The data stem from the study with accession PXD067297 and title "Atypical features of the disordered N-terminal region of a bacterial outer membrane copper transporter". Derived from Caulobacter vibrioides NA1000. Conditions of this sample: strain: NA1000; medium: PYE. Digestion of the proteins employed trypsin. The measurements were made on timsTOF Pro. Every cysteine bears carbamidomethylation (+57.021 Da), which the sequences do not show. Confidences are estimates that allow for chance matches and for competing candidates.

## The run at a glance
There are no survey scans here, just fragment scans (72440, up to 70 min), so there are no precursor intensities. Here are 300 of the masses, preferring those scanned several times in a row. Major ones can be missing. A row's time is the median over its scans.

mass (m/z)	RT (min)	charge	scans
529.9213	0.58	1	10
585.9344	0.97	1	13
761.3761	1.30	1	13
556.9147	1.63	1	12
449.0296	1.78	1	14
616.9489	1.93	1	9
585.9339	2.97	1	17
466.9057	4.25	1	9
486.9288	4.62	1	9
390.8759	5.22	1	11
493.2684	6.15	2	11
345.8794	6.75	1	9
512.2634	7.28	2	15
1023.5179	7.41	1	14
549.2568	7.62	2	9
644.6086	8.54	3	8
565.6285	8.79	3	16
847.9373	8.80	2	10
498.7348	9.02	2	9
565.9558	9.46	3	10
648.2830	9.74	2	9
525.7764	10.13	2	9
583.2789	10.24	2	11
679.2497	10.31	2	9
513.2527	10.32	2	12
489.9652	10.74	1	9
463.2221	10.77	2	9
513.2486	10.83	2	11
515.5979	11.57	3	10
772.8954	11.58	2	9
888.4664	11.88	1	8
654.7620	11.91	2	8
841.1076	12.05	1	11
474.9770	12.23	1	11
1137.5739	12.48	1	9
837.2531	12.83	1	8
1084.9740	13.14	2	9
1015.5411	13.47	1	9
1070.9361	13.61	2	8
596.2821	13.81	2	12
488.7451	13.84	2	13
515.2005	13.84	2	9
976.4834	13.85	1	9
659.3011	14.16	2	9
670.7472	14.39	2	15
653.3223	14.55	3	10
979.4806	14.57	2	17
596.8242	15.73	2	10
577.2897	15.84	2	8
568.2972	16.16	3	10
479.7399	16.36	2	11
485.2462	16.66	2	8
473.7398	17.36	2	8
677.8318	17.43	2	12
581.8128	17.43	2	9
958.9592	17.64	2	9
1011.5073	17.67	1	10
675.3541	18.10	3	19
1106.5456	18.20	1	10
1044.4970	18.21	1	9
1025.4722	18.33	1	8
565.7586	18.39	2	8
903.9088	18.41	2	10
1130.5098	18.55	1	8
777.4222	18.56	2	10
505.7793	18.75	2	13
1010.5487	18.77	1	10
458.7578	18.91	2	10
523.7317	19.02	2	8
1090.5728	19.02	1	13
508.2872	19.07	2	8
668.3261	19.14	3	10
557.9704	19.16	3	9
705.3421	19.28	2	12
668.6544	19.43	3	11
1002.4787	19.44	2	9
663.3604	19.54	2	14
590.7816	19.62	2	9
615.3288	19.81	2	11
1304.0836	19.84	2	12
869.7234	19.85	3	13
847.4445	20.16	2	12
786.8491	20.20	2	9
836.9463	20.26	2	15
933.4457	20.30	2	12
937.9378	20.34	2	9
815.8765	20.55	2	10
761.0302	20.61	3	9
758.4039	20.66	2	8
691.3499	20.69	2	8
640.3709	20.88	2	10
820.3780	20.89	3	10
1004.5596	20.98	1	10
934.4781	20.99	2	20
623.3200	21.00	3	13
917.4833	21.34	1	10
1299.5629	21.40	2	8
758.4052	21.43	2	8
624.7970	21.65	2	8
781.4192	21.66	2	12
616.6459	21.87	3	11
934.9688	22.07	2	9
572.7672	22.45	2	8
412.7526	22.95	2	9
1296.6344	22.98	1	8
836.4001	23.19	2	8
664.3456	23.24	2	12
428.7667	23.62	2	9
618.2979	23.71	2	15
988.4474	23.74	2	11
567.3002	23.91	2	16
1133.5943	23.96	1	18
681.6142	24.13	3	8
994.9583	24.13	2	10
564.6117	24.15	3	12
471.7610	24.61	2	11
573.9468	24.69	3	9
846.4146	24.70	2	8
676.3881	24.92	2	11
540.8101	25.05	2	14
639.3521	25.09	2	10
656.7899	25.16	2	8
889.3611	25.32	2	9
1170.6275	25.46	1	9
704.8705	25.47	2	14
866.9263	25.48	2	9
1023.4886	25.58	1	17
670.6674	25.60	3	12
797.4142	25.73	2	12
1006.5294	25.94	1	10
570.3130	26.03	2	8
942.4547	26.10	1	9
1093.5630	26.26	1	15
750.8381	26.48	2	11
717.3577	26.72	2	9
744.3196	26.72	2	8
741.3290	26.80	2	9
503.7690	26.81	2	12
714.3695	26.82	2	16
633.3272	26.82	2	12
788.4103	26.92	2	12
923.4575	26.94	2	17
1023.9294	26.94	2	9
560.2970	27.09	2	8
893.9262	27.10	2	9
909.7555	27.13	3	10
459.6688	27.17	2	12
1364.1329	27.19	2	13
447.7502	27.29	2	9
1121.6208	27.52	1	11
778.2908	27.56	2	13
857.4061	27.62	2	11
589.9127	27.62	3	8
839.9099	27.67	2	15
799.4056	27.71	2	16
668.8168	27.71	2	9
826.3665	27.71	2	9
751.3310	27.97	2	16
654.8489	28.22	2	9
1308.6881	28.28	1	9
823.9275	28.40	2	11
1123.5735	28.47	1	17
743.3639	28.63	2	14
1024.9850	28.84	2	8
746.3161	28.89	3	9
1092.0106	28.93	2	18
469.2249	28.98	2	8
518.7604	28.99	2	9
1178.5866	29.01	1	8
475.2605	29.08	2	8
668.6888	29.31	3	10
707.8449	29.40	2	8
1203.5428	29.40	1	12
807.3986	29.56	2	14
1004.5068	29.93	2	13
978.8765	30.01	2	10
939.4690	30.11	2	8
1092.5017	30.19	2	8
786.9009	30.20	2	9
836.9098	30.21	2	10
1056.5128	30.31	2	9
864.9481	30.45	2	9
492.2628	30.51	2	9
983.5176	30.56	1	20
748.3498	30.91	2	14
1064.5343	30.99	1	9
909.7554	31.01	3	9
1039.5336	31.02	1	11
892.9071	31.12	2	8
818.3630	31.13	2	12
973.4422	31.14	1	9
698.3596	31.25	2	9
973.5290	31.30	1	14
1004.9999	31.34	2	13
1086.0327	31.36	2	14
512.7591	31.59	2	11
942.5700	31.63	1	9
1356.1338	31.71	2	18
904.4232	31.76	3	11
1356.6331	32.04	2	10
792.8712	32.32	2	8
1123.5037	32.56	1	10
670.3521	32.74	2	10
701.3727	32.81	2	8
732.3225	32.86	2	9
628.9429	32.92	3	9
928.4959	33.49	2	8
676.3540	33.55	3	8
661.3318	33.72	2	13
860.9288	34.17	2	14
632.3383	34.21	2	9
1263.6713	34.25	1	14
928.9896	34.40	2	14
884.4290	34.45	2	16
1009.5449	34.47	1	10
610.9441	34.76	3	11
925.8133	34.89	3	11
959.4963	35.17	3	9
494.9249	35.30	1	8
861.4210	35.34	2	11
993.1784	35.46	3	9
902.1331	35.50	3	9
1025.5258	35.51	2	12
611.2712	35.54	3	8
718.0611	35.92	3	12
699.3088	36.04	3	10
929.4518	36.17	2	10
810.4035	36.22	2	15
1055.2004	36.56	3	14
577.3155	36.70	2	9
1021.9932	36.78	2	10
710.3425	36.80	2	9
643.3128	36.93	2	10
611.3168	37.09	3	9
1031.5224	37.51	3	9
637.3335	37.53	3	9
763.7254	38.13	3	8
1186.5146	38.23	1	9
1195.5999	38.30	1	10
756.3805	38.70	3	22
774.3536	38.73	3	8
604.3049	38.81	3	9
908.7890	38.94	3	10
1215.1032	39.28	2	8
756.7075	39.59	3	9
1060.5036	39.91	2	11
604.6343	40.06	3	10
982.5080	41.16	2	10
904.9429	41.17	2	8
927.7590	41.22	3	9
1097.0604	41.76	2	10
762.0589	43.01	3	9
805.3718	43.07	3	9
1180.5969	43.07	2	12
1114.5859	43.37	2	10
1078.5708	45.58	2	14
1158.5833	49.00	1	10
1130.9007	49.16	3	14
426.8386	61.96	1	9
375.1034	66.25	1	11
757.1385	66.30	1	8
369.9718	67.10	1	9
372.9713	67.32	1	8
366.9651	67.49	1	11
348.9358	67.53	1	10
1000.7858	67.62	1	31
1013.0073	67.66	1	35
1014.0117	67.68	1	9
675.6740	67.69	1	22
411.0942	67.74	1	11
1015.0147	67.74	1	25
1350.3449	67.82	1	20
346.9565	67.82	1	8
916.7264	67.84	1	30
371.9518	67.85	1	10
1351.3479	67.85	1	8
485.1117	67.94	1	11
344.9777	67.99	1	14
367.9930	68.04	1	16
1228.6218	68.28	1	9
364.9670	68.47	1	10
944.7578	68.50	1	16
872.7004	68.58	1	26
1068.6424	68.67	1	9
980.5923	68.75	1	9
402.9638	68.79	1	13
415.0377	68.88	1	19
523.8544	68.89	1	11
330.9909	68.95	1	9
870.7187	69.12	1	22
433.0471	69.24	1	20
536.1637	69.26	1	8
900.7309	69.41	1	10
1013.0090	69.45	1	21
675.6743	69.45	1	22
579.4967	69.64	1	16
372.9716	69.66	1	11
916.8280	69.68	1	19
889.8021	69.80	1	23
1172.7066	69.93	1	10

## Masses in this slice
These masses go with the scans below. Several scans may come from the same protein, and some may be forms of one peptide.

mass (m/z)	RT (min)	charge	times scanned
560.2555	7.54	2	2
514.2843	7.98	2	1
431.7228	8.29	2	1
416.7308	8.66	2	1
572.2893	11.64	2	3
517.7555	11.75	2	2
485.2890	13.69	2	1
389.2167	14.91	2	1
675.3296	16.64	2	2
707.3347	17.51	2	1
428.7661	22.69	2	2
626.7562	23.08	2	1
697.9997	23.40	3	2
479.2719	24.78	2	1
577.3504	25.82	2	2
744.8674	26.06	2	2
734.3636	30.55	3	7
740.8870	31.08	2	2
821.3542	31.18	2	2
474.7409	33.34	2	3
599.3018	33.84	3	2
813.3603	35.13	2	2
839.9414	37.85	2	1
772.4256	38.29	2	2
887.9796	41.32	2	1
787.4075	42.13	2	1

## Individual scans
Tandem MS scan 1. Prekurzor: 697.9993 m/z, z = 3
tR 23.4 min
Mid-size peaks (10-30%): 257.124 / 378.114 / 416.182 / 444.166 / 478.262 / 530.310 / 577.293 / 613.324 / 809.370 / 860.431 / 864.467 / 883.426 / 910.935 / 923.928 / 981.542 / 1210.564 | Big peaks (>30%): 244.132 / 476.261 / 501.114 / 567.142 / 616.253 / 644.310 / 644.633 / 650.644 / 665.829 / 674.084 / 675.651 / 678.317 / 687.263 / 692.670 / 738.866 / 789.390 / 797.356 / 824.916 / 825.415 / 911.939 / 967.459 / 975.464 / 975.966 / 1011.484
Candidate: AAEGDATQDQELLHHPGFR, probability 90%
Peak identities: 244.132 is a3, 444.166 is b5, 476.261 is y4, 613.324 is y5, 616.253 is b7, 650.644 is y17³⁺, 665.829 is y11-H2O²⁺, 738.866 is y12²⁺, 789.390 is y13²⁺, 824.916 is y14²⁺, 910.935 is y16²⁺, 975.464 is y17²⁺, 975.966 is y17²⁺ 13C

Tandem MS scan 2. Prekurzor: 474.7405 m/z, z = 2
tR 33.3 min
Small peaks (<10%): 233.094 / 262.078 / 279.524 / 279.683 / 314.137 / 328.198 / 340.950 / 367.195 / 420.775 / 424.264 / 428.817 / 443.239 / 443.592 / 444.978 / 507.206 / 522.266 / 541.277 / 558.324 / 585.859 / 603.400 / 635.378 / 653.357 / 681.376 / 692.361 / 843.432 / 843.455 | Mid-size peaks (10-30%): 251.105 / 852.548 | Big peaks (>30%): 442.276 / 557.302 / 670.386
Candidate: DYLDPLGR, probability 90%
Peak identities: 251.105 is a2, 328.198 is y3-NH3, 424.264 is y4-H2O, 442.276 is y4, 507.206 is b4, 557.302 is y5, 653.357 is y6-NH3, 670.386 is y6

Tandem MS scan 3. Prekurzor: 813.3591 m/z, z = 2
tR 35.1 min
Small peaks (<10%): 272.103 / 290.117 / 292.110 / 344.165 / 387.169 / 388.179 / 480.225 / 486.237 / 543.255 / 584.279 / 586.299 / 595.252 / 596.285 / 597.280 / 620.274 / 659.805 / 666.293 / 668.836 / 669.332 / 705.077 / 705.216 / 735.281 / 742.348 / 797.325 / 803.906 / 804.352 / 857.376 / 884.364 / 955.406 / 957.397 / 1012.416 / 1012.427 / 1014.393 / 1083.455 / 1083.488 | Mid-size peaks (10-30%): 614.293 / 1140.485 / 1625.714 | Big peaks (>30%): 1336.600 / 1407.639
Candidate: SMAPVGAGASMADMMAK, probability 99%
Peak identities: 272.103 is b3-H2O, 290.117 is b3, 387.169 is b4, 480.225 is y4, 486.237 is b5, 543.255 is b6, 586.299 is a7, 595.252 is y5, 596.285 is b7-H2O, 614.293 is b7, 620.274 is y13²⁺, 659.805 is y14-H2O²⁺, 666.293 is y6, 742.348 is b9, 797.325 is y7, 804.352 is precursor-H2O²⁺, 884.364 is y8, 955.406 is y9, 1012.427 is y10, 1083.455 is y11, 1140.485 is y12, 1336.600 is y14, 1407.639 is y15, 1625.714 is precursor

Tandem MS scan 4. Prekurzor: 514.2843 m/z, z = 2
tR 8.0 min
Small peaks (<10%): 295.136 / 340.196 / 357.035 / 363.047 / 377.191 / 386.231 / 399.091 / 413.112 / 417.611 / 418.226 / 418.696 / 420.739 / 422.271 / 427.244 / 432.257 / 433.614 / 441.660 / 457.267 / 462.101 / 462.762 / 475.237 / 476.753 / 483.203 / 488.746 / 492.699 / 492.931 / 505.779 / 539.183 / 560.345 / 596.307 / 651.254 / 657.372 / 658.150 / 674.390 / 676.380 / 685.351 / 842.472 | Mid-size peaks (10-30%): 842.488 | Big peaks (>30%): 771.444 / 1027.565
Candidate: NAAPNKAVSR, probability 99%
Peak identities: 340.196 is internal PNK, 386.231 is y7²⁺, 418.226 is b9-H2O²⁺, 432.257 is y4, 457.267 is y9²⁺, 505.779 is precursor-NH3²⁺, 560.345 is y5, 596.307 is b6, 657.372 is y6-NH3, 674.390 is y6, 771.444 is y7, 842.488 is y8, 1027.565 is precursor

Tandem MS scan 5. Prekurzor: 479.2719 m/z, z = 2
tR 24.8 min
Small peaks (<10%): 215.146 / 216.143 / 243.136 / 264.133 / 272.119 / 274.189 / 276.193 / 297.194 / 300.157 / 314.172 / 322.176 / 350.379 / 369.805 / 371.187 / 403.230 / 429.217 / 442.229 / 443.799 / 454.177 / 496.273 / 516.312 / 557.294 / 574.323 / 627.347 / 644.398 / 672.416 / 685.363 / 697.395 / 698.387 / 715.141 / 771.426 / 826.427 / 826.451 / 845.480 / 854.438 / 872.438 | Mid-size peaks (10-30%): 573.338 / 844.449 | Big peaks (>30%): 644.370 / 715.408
Candidate: LEAAGLEVR, probability 99%
Peak identities: 243.136 is b2, 274.189 is y2, 300.157 is internal GLE, 314.172 is b3, 403.230 is y3, 442.229 is b5, 516.312 is y4, 573.338 is y5, 627.347 is y6-NH3, 644.370 is y6, 697.395 is y7-H2O, 698.387 is y7-NH3, 715.408 is y7, 826.451 is y8-H2O, 844.449 is y8

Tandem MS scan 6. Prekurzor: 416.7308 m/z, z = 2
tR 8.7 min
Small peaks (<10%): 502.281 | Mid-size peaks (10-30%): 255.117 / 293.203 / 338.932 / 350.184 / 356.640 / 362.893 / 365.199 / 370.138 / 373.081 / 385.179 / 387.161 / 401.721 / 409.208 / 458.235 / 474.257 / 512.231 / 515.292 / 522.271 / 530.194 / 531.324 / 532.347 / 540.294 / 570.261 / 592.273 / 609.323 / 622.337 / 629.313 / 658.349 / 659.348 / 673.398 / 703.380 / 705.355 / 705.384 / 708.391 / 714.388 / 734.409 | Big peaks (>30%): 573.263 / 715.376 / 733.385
Candidate: VSDRDLK, probability 90%
Peak identities: 387.161 is internal DRD, 458.235 is b4, 531.324 is y4, 573.263 is b5, 629.313 is y5-NH3, 715.376 is y6-H2O, 733.385 is y6

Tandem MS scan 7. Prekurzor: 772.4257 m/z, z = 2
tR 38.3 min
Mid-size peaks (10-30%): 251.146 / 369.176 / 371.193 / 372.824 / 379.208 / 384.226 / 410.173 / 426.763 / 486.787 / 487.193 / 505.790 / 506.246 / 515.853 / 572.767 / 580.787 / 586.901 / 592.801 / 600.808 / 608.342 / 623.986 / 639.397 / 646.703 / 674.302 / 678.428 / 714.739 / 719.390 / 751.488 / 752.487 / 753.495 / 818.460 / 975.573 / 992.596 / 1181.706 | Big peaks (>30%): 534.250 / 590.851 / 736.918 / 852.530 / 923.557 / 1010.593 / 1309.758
Candidate: AYEGLSATIIQHLK, probability 99%
Peak identities: 251.146 is internal HL, 379.208 is internal IQH, 426.763 is y7²⁺, 534.250 is b5, 590.851 is y11²⁺, 674.302 is b7-H2O, 736.918 is y13²⁺, 751.488 is y6, 852.530 is y7, 923.557 is y8, 992.596 is y9-H2O, 1010.593 is y9, 1309.758 is y12

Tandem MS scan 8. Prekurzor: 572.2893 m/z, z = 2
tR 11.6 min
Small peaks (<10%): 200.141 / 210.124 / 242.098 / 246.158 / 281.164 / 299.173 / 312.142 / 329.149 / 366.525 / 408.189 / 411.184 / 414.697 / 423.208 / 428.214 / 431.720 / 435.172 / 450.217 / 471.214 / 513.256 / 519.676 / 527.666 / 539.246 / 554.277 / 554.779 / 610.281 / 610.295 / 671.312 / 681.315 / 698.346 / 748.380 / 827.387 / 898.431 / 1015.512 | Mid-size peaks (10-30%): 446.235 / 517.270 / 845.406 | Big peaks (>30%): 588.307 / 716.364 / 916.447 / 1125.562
Candidate: QVAEQAAAEAR, probability 99%
Peak identities: 200.141 is a2, 210.124 is b2-H2O, 246.158 is y2, 281.164 is b3-H2O, 299.173 is b3, 411.184 is b4-NH3, 414.697 is y8-NH3²⁺, 423.208 is y8²⁺, 428.214 is b4, 446.235 is y4, 450.217 is y9-NH3²⁺, 517.270 is y5, 539.246 is b5-NH3, 588.307 is y6, 610.281 is b6-NH3, 681.315 is b7-NH3, 698.346 is b7, 716.364 is y7, 827.387 is y8-H2O, 845.406 is y8, 898.431 is b9, 916.447 is y9, 1015.512 is y10

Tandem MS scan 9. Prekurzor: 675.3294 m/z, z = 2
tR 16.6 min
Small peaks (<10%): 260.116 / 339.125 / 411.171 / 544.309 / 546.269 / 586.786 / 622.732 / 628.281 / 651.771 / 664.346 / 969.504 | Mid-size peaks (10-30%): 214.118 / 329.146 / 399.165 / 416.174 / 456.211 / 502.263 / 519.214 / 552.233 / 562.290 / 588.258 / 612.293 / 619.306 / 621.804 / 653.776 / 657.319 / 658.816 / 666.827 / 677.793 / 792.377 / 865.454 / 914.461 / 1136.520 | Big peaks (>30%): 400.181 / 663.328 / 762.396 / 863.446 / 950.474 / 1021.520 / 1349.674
Candidate: RGDGLTSMARNTA, probability 50%
Peak identities: 502.263 is y10-H2O²⁺, 621.804 is b12-H2O²⁺, 663.328 is y6, 666.827 is precursor-NH3²⁺, 1021.520 is y10, 1136.520 is y11

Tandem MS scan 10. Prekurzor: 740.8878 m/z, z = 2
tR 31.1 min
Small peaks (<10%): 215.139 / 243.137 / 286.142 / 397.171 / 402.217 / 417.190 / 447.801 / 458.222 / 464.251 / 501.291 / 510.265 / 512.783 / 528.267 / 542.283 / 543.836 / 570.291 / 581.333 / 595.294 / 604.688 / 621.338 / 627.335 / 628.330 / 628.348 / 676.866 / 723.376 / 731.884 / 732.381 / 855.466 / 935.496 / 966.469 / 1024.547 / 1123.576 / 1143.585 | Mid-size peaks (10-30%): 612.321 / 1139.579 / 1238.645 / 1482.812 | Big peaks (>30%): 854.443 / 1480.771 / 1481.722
Candidate: ELVDAVLEAQHTR, probability 99%
Peak identities: 215.139 is a2, 243.137 is b2, 286.142 is internal VDA, 510.265 is b5-H2O, 512.783 is y9²⁺, 528.267 is b5, 570.291 is y10²⁺, 595.294 is y5-NH3, 612.321 is y5, 627.335 is b6, 731.884 is precursor-H2O²⁺, 732.381 is precursor-NH3²⁺, 854.443 is y7, 935.496 is y8-H2O, 1024.547 is y9, 1139.579 is y10, 1238.645 is y11, 1480.771 is precursor

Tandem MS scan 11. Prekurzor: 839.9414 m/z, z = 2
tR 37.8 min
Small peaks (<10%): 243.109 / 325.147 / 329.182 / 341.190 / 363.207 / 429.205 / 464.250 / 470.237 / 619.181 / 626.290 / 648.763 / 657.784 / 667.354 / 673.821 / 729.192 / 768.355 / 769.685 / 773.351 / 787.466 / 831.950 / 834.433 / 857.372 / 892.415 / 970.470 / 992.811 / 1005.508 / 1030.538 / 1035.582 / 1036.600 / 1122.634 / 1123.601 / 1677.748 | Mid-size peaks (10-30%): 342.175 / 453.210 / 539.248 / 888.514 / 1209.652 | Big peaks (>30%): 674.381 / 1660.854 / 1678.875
Candidate: QNVQSSFTLPLTSTR, probability 99%
Peak identities: 243.109 is b2, 325.147 is b3-NH3, 342.175 is b3, 453.210 is b4-NH3, 464.250 is y4, 470.237 is b4, 539.248 is b5-H2O, 626.290 is b6-H2O, 674.381 is y6, 773.351 is b7-H2O, 787.466 is y7, 888.514 is y8, 892.415 is b8, 1005.508 is b9, 1035.582 is y9, 1122.634 is y10, 1209.652 is y11, 1678.875 is precursor

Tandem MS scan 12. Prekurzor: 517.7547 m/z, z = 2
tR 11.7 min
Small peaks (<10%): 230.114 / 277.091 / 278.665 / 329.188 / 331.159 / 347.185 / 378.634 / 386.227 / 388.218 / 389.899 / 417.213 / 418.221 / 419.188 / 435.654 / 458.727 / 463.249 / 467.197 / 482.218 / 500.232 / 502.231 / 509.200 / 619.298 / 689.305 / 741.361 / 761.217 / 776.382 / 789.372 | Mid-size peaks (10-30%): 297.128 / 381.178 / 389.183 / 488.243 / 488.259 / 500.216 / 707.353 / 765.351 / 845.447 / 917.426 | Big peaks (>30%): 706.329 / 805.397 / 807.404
Candidate: TQVSMAANGR, probability 99%
Peak identities: 230.114 is b2, 329.188 is b3, 389.183 is internal VSMA, 417.213 is y4, 458.727 is y9-NH3²⁺, 488.259 is y5, 619.298 is y6, 689.305 is y7-NH3, 706.329 is y7, 805.397 is y8

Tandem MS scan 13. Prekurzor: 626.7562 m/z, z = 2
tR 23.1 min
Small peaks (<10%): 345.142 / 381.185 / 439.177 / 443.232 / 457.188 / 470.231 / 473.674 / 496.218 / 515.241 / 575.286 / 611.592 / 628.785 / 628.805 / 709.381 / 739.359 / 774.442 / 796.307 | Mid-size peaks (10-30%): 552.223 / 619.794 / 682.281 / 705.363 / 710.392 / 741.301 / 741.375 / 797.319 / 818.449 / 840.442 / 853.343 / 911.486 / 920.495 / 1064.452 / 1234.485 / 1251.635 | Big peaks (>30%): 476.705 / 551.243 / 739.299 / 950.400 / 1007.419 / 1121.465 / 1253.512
Candidate: MGGGPGGGMGGMMR, probability 99%
Peak identities: 439.177 is b6-H2O, 457.188 is b6, 551.243 is y5, 682.281 is y6, 739.299 is y7, 853.343 is y9, 950.400 is y10, 1007.419 is y11, 1064.452 is y12, 1121.465 is y13

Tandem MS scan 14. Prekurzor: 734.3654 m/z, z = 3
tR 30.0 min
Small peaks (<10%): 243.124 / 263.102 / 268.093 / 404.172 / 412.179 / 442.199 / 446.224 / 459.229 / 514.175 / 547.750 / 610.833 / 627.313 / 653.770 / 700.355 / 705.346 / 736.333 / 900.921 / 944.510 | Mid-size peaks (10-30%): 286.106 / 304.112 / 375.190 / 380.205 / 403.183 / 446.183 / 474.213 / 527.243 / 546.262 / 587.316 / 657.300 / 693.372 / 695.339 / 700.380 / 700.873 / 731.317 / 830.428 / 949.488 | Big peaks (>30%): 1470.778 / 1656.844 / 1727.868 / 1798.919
Candidate: STDVAAGEAGGITQHIGAYQVR, probability 90%
Peak identities: 286.106 is b3-H2O, 304.112 is b3, 403.183 is b4, 446.224 is a5, 474.213 is b5, 527.243 is b6-H2O, 693.372 is y6, 700.380 is y13²⁺, 731.317 is b8, 949.488 is y19²⁺, 1470.778 is y14, 1656.844 is y16, 1727.868 is y17, 1798.919 is y18

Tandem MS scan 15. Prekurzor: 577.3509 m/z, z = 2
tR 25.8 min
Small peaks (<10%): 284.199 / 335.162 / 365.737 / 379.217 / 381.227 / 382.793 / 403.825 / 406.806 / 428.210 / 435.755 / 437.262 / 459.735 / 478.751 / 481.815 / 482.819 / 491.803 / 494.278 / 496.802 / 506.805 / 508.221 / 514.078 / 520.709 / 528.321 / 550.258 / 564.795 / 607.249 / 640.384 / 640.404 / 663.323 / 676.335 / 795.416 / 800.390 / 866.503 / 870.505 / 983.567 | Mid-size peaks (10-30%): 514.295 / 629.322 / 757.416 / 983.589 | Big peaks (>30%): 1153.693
Candidate: VALLKDPEIR, probability 99%
Peak identities: 284.199 is b3, 379.217 is y6²⁺, 435.755 is y7²⁺, 514.295 is y4, 629.322 is y5, 640.404 is b6, 757.416 is y6, 866.503 is b8, 870.505 is y7, 983.589 is y8, 1153.693 is precursor

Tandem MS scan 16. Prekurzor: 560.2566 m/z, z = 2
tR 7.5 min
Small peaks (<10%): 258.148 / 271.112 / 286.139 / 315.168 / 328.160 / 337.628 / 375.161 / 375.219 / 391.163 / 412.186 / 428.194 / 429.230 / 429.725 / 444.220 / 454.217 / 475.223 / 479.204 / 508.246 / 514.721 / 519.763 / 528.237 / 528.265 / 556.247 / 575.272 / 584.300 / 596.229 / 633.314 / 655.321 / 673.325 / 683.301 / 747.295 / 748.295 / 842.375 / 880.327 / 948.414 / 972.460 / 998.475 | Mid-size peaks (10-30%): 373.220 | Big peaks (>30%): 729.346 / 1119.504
Candidate: M[Oxidation]DKPGSDPTR, probability 99%
Peak identities: 373.220 is y3, 391.163 is b3, 429.230 is y8²⁺, 575.272 is y5, 683.301 is b7-CH4SO, 729.346 is y7, 747.295 is b7, 972.460 is y9, 1119.504 is precursor

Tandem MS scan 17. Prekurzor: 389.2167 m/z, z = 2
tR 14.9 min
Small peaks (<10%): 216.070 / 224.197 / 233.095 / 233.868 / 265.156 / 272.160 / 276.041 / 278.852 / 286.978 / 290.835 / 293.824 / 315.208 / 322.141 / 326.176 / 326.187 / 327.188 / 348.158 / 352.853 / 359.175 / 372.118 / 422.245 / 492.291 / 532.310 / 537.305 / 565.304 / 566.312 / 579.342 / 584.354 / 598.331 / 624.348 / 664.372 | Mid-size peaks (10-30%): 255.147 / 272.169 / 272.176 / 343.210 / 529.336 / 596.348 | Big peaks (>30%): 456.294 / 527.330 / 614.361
Candidate: YSALAPR, probability 99%
Peak identities: 233.095 is b2-H2O, 255.147 is y2-NH3, 272.160 is internal SAL, 272.169 is y2, 322.141 is b3, 326.187 is y3-NH3, 343.210 is y3, 456.294 is y4, 527.330 is y5, 596.348 is y6-H2O, 614.361 is y6

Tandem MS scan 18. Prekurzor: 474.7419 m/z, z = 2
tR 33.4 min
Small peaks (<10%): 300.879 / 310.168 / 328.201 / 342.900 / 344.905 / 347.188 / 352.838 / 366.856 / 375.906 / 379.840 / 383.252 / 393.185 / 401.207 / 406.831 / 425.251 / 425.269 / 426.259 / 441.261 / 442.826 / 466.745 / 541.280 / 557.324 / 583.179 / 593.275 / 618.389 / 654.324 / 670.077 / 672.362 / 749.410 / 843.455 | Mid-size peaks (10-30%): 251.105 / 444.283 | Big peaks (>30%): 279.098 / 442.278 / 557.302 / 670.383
Same precursor as scan 2 and at about the same time. Shared peaks include scan 2's y4, y5 and y6.
Candidate: DYLDPLGR, probability 90%
Peak identities: 251.105 is a2, 279.098 is b2, 328.201 is y3-NH3, 425.251 is y4-NH3, 442.278 is y4, 557.302 is y5, 670.383 is y6

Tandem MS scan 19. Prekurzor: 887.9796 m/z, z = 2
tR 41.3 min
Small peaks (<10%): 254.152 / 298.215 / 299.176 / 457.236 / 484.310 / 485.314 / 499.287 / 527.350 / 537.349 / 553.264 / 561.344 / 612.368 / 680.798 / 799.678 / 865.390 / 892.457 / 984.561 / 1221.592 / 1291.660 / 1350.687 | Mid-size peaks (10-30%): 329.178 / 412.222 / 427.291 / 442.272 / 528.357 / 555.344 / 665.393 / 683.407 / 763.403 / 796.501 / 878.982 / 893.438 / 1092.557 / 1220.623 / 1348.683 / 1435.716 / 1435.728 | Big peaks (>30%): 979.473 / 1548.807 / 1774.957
Candidate: IILSGAGAISESDVMLAK, probability 99%
Peak identities: 427.291 is b4, 484.310 is b5, 537.349 is b6-H2O, 555.344 is b6, 561.344 is y5, 612.368 is b7, 665.393 is b8-H2O, 683.407 is b8, 763.403 is y7, 796.501 is b9, 878.982 is precursor-H2O²⁺, 892.457 is y8, 979.473 is y9, 1092.557 is y10, 1220.623 is y12, 1291.660 is y13, 1348.683 is y14, 1435.716 is y15, 1548.807 is y16, 1774.957 is precursor

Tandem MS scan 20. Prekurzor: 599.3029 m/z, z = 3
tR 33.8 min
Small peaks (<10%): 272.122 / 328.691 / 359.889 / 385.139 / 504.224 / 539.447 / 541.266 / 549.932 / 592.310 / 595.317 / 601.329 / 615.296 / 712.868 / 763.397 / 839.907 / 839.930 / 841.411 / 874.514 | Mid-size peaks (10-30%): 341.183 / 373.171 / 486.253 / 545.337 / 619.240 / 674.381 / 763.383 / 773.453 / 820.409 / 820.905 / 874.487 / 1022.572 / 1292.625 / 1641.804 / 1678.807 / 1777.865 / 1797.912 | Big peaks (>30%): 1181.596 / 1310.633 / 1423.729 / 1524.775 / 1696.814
Candidate: VGDTIECFTVEEIKR, probability 99%
Peak identities: 272.122 is b3, 328.691 is y5-H2O²⁺, 373.171 is b4, 486.253 is b5, 545.337 is y4, 615.296 is b6, 674.381 is y5, 773.453 is y6, 820.409 is y13²⁺, 839.907 is y14-H2O²⁺, 874.487 is y7, 1181.596 is y9, 1292.625 is y10-H2O, 1310.633 is y10, 1423.729 is y11, 1524.775 is y12, 1678.807 is y14-H2O, 1696.814 is y14

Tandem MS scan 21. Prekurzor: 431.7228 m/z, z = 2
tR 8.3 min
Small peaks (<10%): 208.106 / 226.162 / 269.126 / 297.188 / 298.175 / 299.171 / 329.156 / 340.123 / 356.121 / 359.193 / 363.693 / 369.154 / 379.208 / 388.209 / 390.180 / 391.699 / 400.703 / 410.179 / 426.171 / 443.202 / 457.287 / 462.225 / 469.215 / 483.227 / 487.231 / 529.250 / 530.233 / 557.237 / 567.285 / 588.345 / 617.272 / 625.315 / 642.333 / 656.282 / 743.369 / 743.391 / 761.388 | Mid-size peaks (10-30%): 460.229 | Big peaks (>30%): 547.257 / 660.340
Candidate: TTLSGGGNR, probability 99%
Peak identities: 298.175 is b3-H2O, 329.156 is y3-NH3, 359.193 is internal TLSG, 443.202 is y5-NH3, 460.229 is y5, 529.250 is y6-H2O, 530.233 is y6-NH3, 547.257 is y6, 642.333 is y7-H2O, 660.340 is y7, 743.369 is y8-H2O, 761.388 is y8

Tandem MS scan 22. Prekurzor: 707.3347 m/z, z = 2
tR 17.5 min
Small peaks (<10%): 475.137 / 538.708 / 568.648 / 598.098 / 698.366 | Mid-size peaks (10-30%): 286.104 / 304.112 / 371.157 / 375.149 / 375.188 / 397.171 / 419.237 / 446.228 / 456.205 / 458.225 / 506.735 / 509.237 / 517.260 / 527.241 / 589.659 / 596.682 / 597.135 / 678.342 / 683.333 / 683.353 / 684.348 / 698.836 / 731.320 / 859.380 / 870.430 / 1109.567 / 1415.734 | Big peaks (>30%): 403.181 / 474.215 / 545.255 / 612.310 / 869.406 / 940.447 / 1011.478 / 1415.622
Relative to scan 14, this peptide measures about 787.42 Da lighter. Recurring here: that scan's b3, b4, b5 and b8. Moved by the same mass: scan 14's y14 to 683.353 (y7 here), y16 to 869.406 (y9 here), y17 to 940.447 (y10 here), y18 to 1011.478 (y11 here).
Candidate: STDVAAGEAGGITQH, probability 99%
Peak identities: 286.104 is b3-H2O, 304.112 is b3, 375.188 is a4, 403.181 is b4, 456.205 is b5-H2O, 474.215 is b5, 517.260 is a6, 527.241 is b6-H2O, 545.255 is b6, 612.310 is y6, 683.353 is y7, 731.320 is b8, 859.380 is b10, 869.406 is y9, 940.447 is y10, 1011.478 is y11

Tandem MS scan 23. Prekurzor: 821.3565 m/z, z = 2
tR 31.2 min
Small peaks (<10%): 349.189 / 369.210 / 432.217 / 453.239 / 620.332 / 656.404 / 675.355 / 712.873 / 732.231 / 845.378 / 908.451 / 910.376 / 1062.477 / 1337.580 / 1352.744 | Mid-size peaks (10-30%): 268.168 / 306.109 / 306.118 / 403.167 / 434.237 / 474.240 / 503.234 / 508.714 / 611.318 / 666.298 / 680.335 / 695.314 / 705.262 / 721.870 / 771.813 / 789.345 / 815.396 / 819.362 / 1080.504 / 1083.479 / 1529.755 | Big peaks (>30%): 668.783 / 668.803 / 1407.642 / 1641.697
Compared with scan 3, the neutral mass is about 15.99 Da heavier. Recurring here: scan 3's y6, y11 and y15. Shifted by that mass: scan 3's b3 to 306.109, b4 to 403.167.
Candidate: SM[Oxidation]APVGAGASMADMMAK, probability 90%
Peak identities: 306.109 is b3, 349.189 is y3, 403.167 is b4, 666.298 is y6, 668.803 is y14²⁺, 695.314 is y15-H2O²⁺, 845.378 is b10, 1083.479 is y11, 1407.642 is y15, 1641.697 is precursor

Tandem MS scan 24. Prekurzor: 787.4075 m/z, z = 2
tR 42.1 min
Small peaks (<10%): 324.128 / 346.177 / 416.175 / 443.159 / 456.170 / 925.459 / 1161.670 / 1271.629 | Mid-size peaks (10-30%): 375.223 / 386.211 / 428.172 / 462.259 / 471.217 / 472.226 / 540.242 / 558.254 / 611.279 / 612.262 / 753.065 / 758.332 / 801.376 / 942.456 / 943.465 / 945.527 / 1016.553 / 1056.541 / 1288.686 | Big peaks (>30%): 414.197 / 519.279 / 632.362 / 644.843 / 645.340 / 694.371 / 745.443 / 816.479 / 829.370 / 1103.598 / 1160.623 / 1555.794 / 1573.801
Candidate: ADVQGSAEAIIGSLDK, probability 99%
Peak identities: 375.223 is y3, 414.197 is b4, 462.259 is y4, 471.217 is b5, 519.279 is y5, 540.242 is b6-H2O, 558.254 is b6, 611.279 is b7-H2O, 612.262 is b7-NH3, 632.362 is y6, 644.843 is y13²⁺, 645.340 is y13²⁺ 13C, 694.371 is y14²⁺, 745.443 is y7, 758.332 is b8, 801.376 is a9, 816.479 is y8, 829.370 is b9, 942.456 is b10, 943.465 is b10 13C, 945.527 is y9, 1016.553 is y10, 1103.598 is y11, 1160.623 is y12, 1271.629 is y13-NH3, 1288.686 is y13, 1573.801 is precursor

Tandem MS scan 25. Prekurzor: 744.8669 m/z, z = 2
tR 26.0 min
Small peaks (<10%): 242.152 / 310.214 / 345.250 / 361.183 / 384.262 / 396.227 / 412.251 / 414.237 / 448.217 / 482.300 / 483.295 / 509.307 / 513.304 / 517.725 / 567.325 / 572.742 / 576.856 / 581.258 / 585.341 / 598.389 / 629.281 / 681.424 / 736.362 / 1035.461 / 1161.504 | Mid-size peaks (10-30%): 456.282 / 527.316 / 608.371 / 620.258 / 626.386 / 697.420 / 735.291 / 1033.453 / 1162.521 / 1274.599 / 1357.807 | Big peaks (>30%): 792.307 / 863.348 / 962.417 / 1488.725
Candidate: LTIQAVAGDGDSADR, probability 99%
Peak identities: 310.214 is b3-H2O, 361.183 is y3, 414.237 is internal TIQA, 448.217 is y4, 456.282 is b4, 509.307 is b5-H2O, 527.316 is b5, 572.742 is y12-NH3²⁺, 581.258 is y12²⁺, 598.389 is a6, 608.371 is b6-H2O, 620.258 is y6, 626.386 is b6, 629.281 is y13-NH3²⁺, 697.420 is b7, 735.291 is y7, 736.362 is precursor-NH3²⁺, 792.307 is y8, 863.348 is y9, 962.417 is y10, 1033.453 is y11, 1161.504 is y12, 1274.599 is y13, 1488.725 is precursor

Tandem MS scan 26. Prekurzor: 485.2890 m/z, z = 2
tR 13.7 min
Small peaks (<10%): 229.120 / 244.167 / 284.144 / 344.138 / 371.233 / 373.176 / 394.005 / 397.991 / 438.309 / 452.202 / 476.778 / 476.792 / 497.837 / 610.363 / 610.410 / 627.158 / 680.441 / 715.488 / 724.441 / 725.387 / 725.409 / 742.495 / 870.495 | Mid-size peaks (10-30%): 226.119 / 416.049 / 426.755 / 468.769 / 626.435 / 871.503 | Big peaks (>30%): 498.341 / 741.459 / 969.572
Candidate: VEDKPILR, probability 98%
Peak identities: 229.120 is b2, 344.138 is b3, 371.233 is y6²⁺, 426.755 is y7-H2O²⁺, 476.778 is precursor-NH3²⁺, 498.341 is y4, 626.435 is y5, 724.441 is y6-NH3, 741.459 is y6, 870.495 is y7, 969.572 is precursor

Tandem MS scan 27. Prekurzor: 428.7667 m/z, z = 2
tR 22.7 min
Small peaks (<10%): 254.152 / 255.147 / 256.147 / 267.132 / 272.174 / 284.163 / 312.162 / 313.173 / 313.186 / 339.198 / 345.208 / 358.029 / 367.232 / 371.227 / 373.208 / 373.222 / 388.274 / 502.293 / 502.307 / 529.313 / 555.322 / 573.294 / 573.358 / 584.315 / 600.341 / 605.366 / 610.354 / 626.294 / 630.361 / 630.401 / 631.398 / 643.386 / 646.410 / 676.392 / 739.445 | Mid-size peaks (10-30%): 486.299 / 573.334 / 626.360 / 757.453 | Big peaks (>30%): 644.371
Candidate: VLASLTPR, probability 99%
Peak identities: 255.147 is y2-NH3, 272.174 is y2, 371.227 is b4, 373.208 is internal ASLT, 373.222 is y3, 486.299 is y4, 555.322 is y5-H2O, 573.334 is y5, 626.360 is y6-H2O, 644.371 is y6, 739.445 is y7-H2O, 757.453 is y7

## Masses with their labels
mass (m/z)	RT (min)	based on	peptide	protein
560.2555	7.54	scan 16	M[Oxidation]DKPGSDPTR	infB
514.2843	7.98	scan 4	NAAPNKAVSR	infB
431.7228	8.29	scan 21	TTLSGGGNR	TonB-dependent outer membrane receptor (A0A0H3C874)
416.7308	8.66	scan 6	VSDRDLK	Cell elongation specific D,D-transpeptidase (A0A0H3C8J0)
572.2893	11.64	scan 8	QVAEQAAAEAR	infB
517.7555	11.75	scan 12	TQVSMAANGR	TonB-dependent outer membrane receptor (A0A0H3C874)
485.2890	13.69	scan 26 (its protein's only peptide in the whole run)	VEDKPILR	sufC (rests on one peptide)
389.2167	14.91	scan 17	YSALAPR	infB
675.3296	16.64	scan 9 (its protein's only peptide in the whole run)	RGDGLTSMARNTA (uncertain)	P-type conjugative transfer protein TrbL (A0A258CRB8), if the peptide is right (rests on one peptide)
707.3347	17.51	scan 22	STDVAAGEAGGITQH	infB
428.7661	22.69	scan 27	VLASLTPR	rpoD
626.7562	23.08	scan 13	MGGGPGGGMGGMMR	TonB-dependent outer membrane receptor (A0A0H3C874)
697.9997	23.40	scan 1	AAEGDATQDQELLHHPGFR	Cell elongation specific D,D-transpeptidase (A0A0H3C8J0)
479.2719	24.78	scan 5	LEAAGLEVR	Riboflavin biosynthesis protein RibD (A0A0H3C5Y7)
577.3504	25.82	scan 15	VALLKDPEIR	Cell elongation specific D,D-transpeptidase (A0A0H3C8J0)
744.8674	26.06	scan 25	LTIQAVAGDGDSADR	infB
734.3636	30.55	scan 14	STDVAAGEAGGITQHIGAYQVR	infB
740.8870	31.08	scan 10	ELVDAVLEAQHTR	Magnesium and cobalt efflux protein corB (A0A0H3CDZ1)
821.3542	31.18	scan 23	SM[Oxidation]APVGAGASMADMMAK	infB
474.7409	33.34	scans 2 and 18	DYLDPLGR	TonB-dependent outer membrane receptor (A0A0H3C874)
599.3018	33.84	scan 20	VGDTIECFTVEEIKR	infB
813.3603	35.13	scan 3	SMAPVGAGASMADMMAK	infB
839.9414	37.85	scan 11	QNVQSSFTLPLTSTR	TonB-dependent outer membrane receptor (A0A0H3C874)
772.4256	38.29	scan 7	AYEGLSATIIQHLK	rpoD
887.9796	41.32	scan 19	IILSGAGAISESDVMLAK	infB
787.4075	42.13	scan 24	ADVQGSAEAIIGSLDK	infB

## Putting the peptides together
- Scans 1, 6 and 15: 3 peptides of Cell elongation specific D,D-transpeptidase (CCNA_01615, A0A0H3C8J0). These scans cover residues 183-208 and 618-627 of its 672 residues.
- Scans 2, 11, 12, 13, 18 and 21: 5 peptides of TonB-dependent outer membrane receptor (CCNA_02106, A0A0H3C874). These scans cover residues 183-191, 372-381, 499-513, 719-732 and 902-909 of its 919 residues.
- Scans 3, 4, 8, 14, 16, 17, 19, 20, 22, 23, 24 and 25: 11 peptides of Translation initiation factor IF-2 (infB, Q9AC25). These scans cover residues 113-123, 296-302, 359-368, 380-394, 529-550, 617-626, 782-798, 813-828, 838-855 and 992-1006 of its 1009 residues.
- Scans 7 and 27: 2 peptides of RNA polymerase sigma factor RpoD (rpoD, P52324). These scans cover residues 284-297 and 586-593 of its 652 residues.